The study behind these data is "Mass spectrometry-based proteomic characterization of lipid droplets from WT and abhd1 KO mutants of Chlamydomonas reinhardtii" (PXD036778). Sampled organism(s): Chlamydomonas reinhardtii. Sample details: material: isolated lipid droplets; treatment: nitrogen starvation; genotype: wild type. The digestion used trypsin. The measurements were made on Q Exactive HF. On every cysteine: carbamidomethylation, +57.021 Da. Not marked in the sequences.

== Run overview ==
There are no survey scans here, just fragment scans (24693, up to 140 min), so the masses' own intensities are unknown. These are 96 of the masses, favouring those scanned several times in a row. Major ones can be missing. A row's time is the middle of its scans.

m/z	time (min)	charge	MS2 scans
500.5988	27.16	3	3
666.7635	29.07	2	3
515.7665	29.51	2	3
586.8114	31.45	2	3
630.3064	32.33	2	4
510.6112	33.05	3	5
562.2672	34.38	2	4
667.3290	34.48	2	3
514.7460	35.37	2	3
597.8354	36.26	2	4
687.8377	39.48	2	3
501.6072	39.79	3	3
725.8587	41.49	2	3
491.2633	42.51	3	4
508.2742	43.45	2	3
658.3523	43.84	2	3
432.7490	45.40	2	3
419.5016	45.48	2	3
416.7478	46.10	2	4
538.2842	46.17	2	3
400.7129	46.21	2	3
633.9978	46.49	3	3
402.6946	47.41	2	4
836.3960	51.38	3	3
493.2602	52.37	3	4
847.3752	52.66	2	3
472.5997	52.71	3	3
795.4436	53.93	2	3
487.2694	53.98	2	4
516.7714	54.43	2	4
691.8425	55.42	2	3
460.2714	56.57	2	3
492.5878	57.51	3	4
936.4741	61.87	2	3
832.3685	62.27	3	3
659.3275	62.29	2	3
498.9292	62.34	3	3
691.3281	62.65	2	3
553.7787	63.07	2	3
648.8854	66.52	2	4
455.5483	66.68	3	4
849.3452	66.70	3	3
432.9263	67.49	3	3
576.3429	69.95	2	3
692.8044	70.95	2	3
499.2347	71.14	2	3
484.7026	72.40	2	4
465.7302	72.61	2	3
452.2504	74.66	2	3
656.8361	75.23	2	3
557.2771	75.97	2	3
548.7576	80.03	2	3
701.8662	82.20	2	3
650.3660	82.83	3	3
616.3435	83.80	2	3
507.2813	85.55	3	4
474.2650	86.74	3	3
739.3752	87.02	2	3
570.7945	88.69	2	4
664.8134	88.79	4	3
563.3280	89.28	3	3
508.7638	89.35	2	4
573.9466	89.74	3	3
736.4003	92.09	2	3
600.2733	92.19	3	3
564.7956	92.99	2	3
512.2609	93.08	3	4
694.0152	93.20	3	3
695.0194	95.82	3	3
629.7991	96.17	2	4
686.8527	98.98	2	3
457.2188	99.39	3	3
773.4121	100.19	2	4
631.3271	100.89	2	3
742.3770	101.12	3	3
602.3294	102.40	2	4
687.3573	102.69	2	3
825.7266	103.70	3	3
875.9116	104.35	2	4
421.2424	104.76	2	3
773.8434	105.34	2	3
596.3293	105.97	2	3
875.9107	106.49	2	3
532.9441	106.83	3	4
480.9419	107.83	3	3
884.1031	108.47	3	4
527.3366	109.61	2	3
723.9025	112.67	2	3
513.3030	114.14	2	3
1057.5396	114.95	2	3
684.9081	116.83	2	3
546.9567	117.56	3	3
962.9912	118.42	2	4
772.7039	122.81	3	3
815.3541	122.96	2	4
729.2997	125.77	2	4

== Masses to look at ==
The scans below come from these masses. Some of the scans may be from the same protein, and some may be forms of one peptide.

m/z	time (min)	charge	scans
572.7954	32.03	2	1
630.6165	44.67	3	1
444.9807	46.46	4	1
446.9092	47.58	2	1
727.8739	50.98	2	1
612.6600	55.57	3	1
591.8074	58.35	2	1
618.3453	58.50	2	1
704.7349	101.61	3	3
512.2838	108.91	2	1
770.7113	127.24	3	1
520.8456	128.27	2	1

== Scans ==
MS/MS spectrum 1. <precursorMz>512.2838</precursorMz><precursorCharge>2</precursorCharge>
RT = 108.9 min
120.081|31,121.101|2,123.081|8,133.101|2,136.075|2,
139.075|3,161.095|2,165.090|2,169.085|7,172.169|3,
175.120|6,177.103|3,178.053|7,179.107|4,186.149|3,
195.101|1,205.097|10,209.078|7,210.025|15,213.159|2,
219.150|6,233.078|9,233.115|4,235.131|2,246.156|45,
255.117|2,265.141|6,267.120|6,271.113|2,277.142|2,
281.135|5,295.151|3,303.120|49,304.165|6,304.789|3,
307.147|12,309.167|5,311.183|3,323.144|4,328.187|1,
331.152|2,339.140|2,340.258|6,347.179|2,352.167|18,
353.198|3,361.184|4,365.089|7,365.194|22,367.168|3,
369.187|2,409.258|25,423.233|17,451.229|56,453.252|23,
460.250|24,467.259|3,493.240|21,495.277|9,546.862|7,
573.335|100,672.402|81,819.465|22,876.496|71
Ions assigned: 175.120 -> y1, 246.156 -> y2, 361.184 -> y3, 460.250 -> y4, 573.335 -> y5, 672.402 -> y6, 819.465 -> y7, 876.496 -> y8, 205.097 -> b2, 352.167 -> b3, 451.229 -> b4, 328.187 -> y6-NH3 2+, 177.103 -> a2, 213.159 -> int. VL, 304.165 -> int. GFV, 120.081 -> immonium F
Shortlist:
1. FGFVLVDAR: almost certain, 99%
Source protein: Ketoreductase domain-containing protein (CHLRE_10g442200v5, A8II92)

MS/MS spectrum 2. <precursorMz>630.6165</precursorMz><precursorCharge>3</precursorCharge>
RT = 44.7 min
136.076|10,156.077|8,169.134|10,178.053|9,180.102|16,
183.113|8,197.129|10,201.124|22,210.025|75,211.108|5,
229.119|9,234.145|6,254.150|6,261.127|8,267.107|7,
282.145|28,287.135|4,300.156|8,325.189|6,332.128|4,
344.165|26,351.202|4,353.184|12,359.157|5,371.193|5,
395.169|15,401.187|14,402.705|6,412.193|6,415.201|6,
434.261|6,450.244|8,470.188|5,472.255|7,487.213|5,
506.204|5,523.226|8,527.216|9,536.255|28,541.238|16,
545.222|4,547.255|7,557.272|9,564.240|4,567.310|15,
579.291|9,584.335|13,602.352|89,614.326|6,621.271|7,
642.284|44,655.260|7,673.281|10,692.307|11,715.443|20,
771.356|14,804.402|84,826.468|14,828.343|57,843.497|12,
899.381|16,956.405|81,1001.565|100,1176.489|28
Ions assigned: 156.077 -> y1, 412.193 -> y3, 541.238 -> y4, 642.284 -> y5, 828.343 -> y7, 899.381 -> y8, 956.405 -> y9, 1176.489 -> y11, 229.119 -> b2, 300.156 -> b3, 371.193 -> b4, 567.310 -> b6, 771.356 -> b8, 267.107 -> y2-NH3, 395.169 -> y3-NH3, 523.226 -> y4-H2O, 470.188 -> y9-NH3 2+, 211.108 -> b2-H2O, 282.145 -> b3-H2O, 353.184 -> b4-H2O, 201.124 -> a2, 344.165 -> int. PVM[Oxidation], 359.157 -> int. TEQ, 401.187 -> int. PVM[Oxidation]G, 415.201 -> int. APVM[Oxidation], 487.213 -> int. TEQQ, 621.271 -> int. PVM[Oxidation]GYG, 136.076 -> immonium Y
Shortlist:
1. EVAAPVM[Oxidation]GYGAGETEQQH: almost certain, 99%
Source protein: Glycosyltransferase subfamily 4-like N-terminal domain-containing protein (CHLRE_12g516550v5, A0A2K3D3T2)

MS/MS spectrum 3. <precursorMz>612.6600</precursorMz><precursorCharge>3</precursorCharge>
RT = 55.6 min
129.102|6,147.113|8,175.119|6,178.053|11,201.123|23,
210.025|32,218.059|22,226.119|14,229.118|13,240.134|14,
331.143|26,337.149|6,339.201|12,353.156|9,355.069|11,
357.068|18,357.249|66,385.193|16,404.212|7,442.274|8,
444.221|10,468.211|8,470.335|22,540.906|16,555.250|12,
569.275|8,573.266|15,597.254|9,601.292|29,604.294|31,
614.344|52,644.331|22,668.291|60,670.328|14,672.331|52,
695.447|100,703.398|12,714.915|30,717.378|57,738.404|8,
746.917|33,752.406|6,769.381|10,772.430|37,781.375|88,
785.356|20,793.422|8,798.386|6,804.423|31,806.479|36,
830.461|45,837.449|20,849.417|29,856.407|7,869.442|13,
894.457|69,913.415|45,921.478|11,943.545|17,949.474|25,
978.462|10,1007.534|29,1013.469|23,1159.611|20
Ions assigned: 147.113 -> y1, 357.249 -> y3, 470.335 -> y4, 695.447 -> y6, 746.917 -> y13 2+, 804.423 -> y14 2+, 229.118 -> b2, 601.292 -> b5, 672.331 -> b6, 769.381 -> b7, 385.193 -> b7 2+, 1013.469 -> b9, 129.102 -> y1-H2O, 806.479 -> y7-NH3, 714.915 -> y13-CH4SO 2+, 738.404 -> y13-NH3 2+, 772.430 -> y14-CH4SO 2+, 849.417 -> b8-NH3, 949.474 -> b9-CH4SO, 201.123 -> a2, 644.331 -> a6, 339.201 -> int. PQL, 444.221 -> int. DTRA
Shortlist:
1. VEDTRAPPM[Oxidation]QPQLPLK: almost certain, 99%
Source protein: Phosphodiesterase (CHLRE_13g603000v5, A0A2K3D180)
Another precursor seems to contribute: GCLLLAEM[Oxidation]SSK (2+, m/z 612.80): 218.059 -> b2, 331.143 -> b3, 468.211 -> y4, 597.254 -> y5, 668.291 -> y6, 781.375 -> y7, 894.457 -> y8

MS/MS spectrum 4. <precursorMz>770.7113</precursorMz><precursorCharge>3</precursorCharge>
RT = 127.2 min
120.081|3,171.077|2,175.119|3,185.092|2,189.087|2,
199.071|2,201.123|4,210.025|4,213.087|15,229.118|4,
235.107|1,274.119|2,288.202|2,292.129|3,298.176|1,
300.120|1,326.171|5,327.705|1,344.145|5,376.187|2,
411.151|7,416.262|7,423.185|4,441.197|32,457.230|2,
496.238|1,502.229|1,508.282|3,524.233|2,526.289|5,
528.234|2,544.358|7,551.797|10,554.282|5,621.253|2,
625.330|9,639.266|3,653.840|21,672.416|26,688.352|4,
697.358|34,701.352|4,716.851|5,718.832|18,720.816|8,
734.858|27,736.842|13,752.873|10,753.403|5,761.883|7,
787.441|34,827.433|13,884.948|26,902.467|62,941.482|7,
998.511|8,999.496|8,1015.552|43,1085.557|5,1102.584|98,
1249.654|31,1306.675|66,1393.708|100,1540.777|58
Ions assigned: 175.119 -> y1, 288.202 -> y2, 416.262 -> y3, 544.358 -> y4, 672.416 -> y5, 787.441 -> y6, 902.467 -> y7, 1015.552 -> y8, 508.282 -> y8 2+, 1102.584 -> y9, 551.797 -> y9 2+, 1249.654 -> y10, 625.330 -> y10 2+, 1306.675 -> y11, 653.840 -> y11 2+, 1393.708 -> y12, 697.358 -> y12 2+, 1540.777 -> y13, 827.433 -> y14 2+, 884.948 -> y15 2+, 941.482 -> y16 2+, 1085.557 -> y9-NH3, 688.352 -> y12-H2O 2+, 761.883 -> y13-H2O 2+, 199.071 -> b2-H2O, 411.151 -> b4-H2O, 524.233 -> b5-H2O, 639.266 -> b6-H2O, 189.087 -> a2, 185.092 -> int. SP, 201.123 -> int. SL, 213.087 -> int. PD, 229.118 -> int. DL, 235.107 -> int. FS, 274.119 -> int. FSG-H2O, 292.129 -> int. FSG, 300.120 -> int. SPD, 326.171 -> int. PDL, 344.145 -> int. DLD, 376.187 -> int. DIF, 441.197 -> int. PDLD, 457.230 -> int. DLDI, 554.282 -> int. PDLDI, 701.352 -> int. PDLDIF, 120.081 -> immonium F
Shortlist:
1. ESPDLDIFSGFSLDDQKQIR: almost certain, 99%
Source protein: Phosphodiesterase (CHLRE_13g603000v5, A0A2K3D180)

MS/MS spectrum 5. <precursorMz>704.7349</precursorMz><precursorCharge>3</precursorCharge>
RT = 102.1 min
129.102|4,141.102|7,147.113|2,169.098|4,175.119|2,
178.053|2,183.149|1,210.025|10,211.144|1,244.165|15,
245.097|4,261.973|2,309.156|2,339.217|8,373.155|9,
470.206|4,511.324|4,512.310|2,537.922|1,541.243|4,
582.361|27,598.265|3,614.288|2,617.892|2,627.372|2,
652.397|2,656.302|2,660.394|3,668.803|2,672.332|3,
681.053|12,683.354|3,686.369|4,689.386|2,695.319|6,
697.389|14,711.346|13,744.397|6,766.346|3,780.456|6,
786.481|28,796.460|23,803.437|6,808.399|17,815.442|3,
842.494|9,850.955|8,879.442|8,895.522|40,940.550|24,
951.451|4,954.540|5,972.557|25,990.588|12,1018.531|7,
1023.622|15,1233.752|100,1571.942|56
Ions assigned: 147.113 -> y1, 244.165 -> y2, 511.324 -> y5, 582.361 -> y6, 697.389 -> y7, 796.460 -> y8, 895.522 -> y9, 1023.622 -> y10, 512.310 -> y10 2+, 1233.752 -> y12, 1571.942 -> y15, 786.481 -> y15 2+, 972.557 -> y18 2+, 681.053 -> y19 3+, 169.098 -> b2, 541.243 -> b5, 766.346 -> b7, 879.442 -> b8, 129.102 -> y1-H2O, 940.550 -> y18-CH4SO 2+, 815.442 -> b8-CH4SO, 141.102 -> a2, 183.149 -> int. LP-CO, 211.144 -> int. LP, 245.097 -> int. PM[Oxidation], 373.155 -> int. PM[Oxidation]Q, 470.206 -> int. PPM[Oxidation]Q, 598.265 -> int. PM[Oxidation]QPQ, 695.319 -> int. PPM[Oxidation]QPQ, 711.346 -> int. PM[Oxidation]QPQL
Shortlist:
1. APPM[Oxidation]QPQLPLKVVDAGPLPK: almost certain, 99%
Source protein: Phosphodiesterase (CHLRE_13g603000v5, A0A2K3D180)

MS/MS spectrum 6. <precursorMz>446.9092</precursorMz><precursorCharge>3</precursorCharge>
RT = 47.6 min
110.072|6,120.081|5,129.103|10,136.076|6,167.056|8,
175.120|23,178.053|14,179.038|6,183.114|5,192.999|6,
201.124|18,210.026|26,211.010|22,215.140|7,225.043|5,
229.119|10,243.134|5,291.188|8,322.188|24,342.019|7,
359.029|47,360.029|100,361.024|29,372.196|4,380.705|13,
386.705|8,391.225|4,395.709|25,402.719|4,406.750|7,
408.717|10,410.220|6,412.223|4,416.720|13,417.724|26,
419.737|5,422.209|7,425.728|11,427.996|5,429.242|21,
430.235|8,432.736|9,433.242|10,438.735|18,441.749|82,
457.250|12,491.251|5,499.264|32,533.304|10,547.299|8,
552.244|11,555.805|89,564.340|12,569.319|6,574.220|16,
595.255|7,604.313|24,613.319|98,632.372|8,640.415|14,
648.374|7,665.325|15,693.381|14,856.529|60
Ions assigned: 175.120 -> y1, 291.188 -> y4 2+, 391.225 -> y6 2+, 441.749 -> y7 2+, 499.264 -> y8 2+, 555.805 -> y9 2+, 613.319 -> y10 2+, 229.119 -> b2, 564.340 -> y4-NH3, 693.381 -> y5-NH3, 604.313 -> y10-H2O 2+, 201.124 -> a2, 110.072 -> immonium H
Shortlist:
1. IDLDTAEHLRR: almost certain, 99%
Source protein: Phosphodiesterase (CHLRE_13g603000v5, A0A2K3D180)

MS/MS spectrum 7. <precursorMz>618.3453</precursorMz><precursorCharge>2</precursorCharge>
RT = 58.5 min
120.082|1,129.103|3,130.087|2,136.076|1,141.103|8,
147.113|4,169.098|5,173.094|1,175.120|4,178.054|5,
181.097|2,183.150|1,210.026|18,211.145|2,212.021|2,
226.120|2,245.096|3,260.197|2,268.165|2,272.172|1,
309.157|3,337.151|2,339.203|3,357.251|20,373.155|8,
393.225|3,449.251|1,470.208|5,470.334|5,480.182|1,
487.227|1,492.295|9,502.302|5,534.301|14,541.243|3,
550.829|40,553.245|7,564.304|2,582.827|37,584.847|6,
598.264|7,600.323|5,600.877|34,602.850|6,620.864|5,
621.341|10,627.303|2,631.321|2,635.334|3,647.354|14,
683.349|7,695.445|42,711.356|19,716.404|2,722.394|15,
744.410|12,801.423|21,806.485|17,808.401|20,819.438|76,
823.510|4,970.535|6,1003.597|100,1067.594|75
Compared with scan 3, the neutral mass is about 600.28 Da lighter. The peaks in common include that scan's y1, y3, y4 and y6. Shifted by that mass: scan 3's b7 to 169.098 (b2 here).
Ions assigned: 147.113 -> y1, 260.197 -> y2, 357.251 -> y3, 470.334 -> y4, 695.445 -> y6, 823.510 -> y7, 970.535 -> y8, 1067.594 -> y9, 534.301 -> y9 2+, 582.827 -> y10 2+, 169.098 -> b2, 541.243 -> b5, 129.103 -> y1-H2O, 130.087 -> y1-NH3, 806.485 -> y7-NH3, 1003.597 -> y9-CH4SO, 502.302 -> y9-CH4SO 2+, 550.829 -> y10-CH4SO 2+, 141.103 -> a2, 339.203 -> int. PQL, 373.155 -> int. PM[Oxidation]Q, 470.208 -> int. PPM[Oxidation]Q, 598.264 -> int. PM[Oxidation]QPQ, 711.356 -> int. PM[Oxidation]QPQL
Shortlist:
1. APPM[Oxidation]QPQLPLK: almost certain, 99%
Source protein: Phosphodiesterase (CHLRE_13g603000v5, A0A2K3D180)

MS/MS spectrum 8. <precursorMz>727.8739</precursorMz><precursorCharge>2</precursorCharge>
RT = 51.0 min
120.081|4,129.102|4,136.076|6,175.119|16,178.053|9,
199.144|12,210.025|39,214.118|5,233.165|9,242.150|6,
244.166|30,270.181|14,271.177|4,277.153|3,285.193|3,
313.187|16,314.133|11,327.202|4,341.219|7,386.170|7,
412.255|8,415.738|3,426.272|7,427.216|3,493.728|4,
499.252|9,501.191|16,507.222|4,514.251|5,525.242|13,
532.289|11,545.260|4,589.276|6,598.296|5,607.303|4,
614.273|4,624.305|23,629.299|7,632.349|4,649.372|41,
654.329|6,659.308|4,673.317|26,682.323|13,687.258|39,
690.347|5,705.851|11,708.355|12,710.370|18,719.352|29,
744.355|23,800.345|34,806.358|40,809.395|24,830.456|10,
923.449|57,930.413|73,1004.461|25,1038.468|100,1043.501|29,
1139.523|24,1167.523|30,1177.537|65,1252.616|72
Ions assigned: 244.166 -> y2, 545.260 -> y5, 673.317 -> y7, 744.355 -> y8, 930.413 -> y10, 1043.501 -> y11, 199.144 -> b2, 270.181 -> b3, 341.219 -> b4, 412.255 -> b5, 129.102 -> y1-H2O, 214.118 -> int. AAA, 242.150 -> int. VAA, 313.187 -> int. VAAA, 327.202 -> int. AAAL
Shortlist:
1. VVAAALGEAGADADPK: highly likely, 90%
Source protein: Ketoreductase domain-containing protein (CHLRE_10g442200v5, A8II92)
Another precursor seems to contribute: FLRDNCPTYLR (2+, m/z 727.86): 175.119 -> y1, 532.289 -> b4, 649.372 -> y5, 806.358 -> b6, 809.395 -> y6, 1004.461 -> b8, 1038.468 -> y8, 1167.523 -> b9

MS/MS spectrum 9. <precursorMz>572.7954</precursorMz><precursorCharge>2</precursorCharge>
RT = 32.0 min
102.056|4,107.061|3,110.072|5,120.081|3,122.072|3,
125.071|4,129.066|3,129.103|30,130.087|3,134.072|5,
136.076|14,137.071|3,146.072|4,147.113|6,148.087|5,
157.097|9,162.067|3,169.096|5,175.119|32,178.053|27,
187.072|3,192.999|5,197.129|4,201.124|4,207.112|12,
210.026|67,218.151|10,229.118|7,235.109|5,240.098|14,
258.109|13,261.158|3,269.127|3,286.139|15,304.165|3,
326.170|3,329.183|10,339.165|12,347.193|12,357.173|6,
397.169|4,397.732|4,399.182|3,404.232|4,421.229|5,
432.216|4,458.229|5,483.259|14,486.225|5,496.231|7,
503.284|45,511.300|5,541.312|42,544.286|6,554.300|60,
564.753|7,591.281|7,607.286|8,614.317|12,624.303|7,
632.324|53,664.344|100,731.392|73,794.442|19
Ions assigned: 147.113 -> y1, 218.151 -> y2, 347.193 -> y3, 503.284 -> y5, 632.324 -> y6, 731.392 -> y7, 544.286 -> y10 2+, 157.097 -> b2, 286.139 -> b3, 130.087 -> y1-NH3, 201.124 -> y2-NH3, 329.183 -> y3-H2O, 614.317 -> y6-H2O, 421.229 -> y8-H2O 2+, 397.169 -> b4-NH3, 624.303 -> b6-H2O, 129.103 -> a2, 102.056 -> immonium E
Shortlist:
1. GVEQVEGVEAK: almost certain, 99%
Source protein: NAD(P)H dehydrogenase (quinone) (CHLRE_10g456050v5, Q19VH4)

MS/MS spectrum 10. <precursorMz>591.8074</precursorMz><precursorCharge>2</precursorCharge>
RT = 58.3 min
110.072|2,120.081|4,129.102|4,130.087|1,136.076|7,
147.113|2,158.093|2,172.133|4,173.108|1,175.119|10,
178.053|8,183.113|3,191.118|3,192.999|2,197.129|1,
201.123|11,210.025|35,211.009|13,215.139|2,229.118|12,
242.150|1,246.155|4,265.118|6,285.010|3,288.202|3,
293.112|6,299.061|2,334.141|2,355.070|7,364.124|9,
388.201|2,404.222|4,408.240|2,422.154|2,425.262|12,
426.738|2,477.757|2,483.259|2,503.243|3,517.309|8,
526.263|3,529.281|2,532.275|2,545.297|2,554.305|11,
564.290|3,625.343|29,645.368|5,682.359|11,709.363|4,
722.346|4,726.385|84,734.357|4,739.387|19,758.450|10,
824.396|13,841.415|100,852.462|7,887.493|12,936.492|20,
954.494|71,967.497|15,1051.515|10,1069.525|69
Relative to scan 6, the neutral mass is about 156.11 Da lighter. Shared peaks include that scan's b2 and y1. Moved by the same mass, divided by the ion's charge: that scan's y9 2+ to 477.757 (y8 2+ here).
Ions assigned: 175.119 -> y1, 288.202 -> y2, 425.262 -> y3, 554.305 -> y4, 625.343 -> y5, 726.385 -> y6, 841.415 -> y7, 954.494 -> y8, 477.757 -> y8 2+, 1069.525 -> y9, 229.118 -> b2, 158.093 -> y1-NH3, 408.240 -> y3-NH3, 709.363 -> y6-NH3, 824.396 -> y7-NH3, 936.492 -> y8-H2O, 1051.515 -> y9-H2O, 526.263 -> y9-H2O 2+, 201.123 -> a2, 110.072 -> immonium H
Shortlist:
1. IDLDTAEHLR: almost certain, 99%
Source protein: Phosphodiesterase (CHLRE_13g603000v5, A0A2K3D180)

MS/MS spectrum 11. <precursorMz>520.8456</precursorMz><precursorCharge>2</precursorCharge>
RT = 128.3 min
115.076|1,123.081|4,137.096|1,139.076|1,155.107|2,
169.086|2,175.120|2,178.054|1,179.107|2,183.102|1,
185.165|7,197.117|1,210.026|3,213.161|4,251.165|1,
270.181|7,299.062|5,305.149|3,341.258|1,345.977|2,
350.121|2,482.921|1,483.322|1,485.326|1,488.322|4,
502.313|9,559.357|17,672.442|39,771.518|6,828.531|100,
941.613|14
Ions assigned: 175.120 -> y1, 488.322 -> y4, 559.357 -> y5, 672.442 -> y6, 771.518 -> y7, 828.531 -> y8, 941.613 -> y9, 213.161 -> b2, 270.181 -> b3, 185.165 -> a2
Shortlist:
1. VLGVLASILR: almost certain, 99%
Source protein: Phosphodiesterase (CHLRE_13g603000v5, A0A2K3D180)

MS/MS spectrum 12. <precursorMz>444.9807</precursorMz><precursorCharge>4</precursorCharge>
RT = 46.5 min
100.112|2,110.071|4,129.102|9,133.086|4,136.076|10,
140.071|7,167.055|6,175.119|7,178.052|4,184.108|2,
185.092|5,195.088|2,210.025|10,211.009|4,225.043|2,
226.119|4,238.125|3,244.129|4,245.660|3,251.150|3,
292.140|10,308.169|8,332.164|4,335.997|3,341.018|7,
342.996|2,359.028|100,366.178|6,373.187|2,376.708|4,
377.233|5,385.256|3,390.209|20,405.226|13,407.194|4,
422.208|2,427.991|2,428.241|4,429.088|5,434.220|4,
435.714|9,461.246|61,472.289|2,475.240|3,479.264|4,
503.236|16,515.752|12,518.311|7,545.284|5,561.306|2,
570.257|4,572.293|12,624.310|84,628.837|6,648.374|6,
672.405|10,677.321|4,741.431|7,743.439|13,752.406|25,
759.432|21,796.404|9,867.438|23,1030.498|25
Ions assigned: 175.119 -> y1, 390.209 -> y3, 461.246 -> y4, 624.310 -> y5, 752.406 -> y6, 376.708 -> y6 2+, 867.438 -> y7, 434.220 -> y7 2+, 1030.498 -> y8, 515.752 -> y8 2+, 572.293 -> y9 2+, 628.837 -> y10 2+, 373.187 -> y3-NH3, 366.178 -> b4-H2O, 503.236 -> b5-H2O, 195.088 -> int. GH, 244.129 -> int. DK, 251.150 -> int. HL, 292.140 -> int. PGH, 405.226 -> int. PGHL, 407.194 -> int. YDK, 518.311 -> int. PGHLI, 570.257 -> int. YDKY, 110.071 -> immonium H, 136.076 -> immonium Y
Shortlist:
1. QTPGHLIYDKYASQR: almost certain, 98%
Source protein: Phosphodiesterase (CHLRE_13g603000v5, A0A2K3D180)

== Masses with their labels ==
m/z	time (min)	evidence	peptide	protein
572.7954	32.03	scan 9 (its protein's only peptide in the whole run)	GVEQVEGVEAK	NAD(P)H dehydrogenase (quinone) (Q19VH4) (rests on one peptide)
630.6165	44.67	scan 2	EVAAPVM[Oxidation]GYGAGETEQQH	Glycosyltransferase subfamily 4-like N-terminal domain-containing protein (A0A2K3D3T2)
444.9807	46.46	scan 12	QTPGHLIYDKYASQR	Phosphodiesterase (A0A2K3D180)
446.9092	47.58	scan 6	IDLDTAEHLRR	Phosphodiesterase (A0A2K3D180)
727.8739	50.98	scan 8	VVAAALGEAGADADPK	Ketoreductase domain-containing protein (A8II92)
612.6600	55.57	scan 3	VEDTRAPPM[Oxidation]QPQLPLK	Phosphodiesterase (A0A2K3D180)
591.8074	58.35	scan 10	IDLDTAEHLR	Phosphodiesterase (A0A2K3D180)
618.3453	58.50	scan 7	APPM[Oxidation]QPQLPLK	Phosphodiesterase (A0A2K3D180)
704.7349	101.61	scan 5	APPM[Oxidation]QPQLPLKVVDAGPLPK	Phosphodiesterase (A0A2K3D180)
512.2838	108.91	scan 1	FGFVLVDAR	Ketoreductase domain-containing protein (A8II92)
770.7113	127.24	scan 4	ESPDLDIFSGFSLDDQKQIR	Phosphodiesterase (A0A2K3D180)
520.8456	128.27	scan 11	VLGVLASILR	Phosphodiesterase (A0A2K3D180)

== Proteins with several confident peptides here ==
- Scans 1 and 8: 2 peptides of Ketoreductase domain-containing protein (CHLRE_10g442200v5, A8II92). These scans cover residues 390-398 and 431-446 of its 465 residues.
- Scans 3, 4, 5, 6, 7, 10, 11 and 12: 8 peptides of Phosphodiesterase (CHLRE_13g603000v5, A0A2K3D180). These scans cover residues 2-11, 27-37, 87-101, 256-275 and 457-481 of its 484 residues.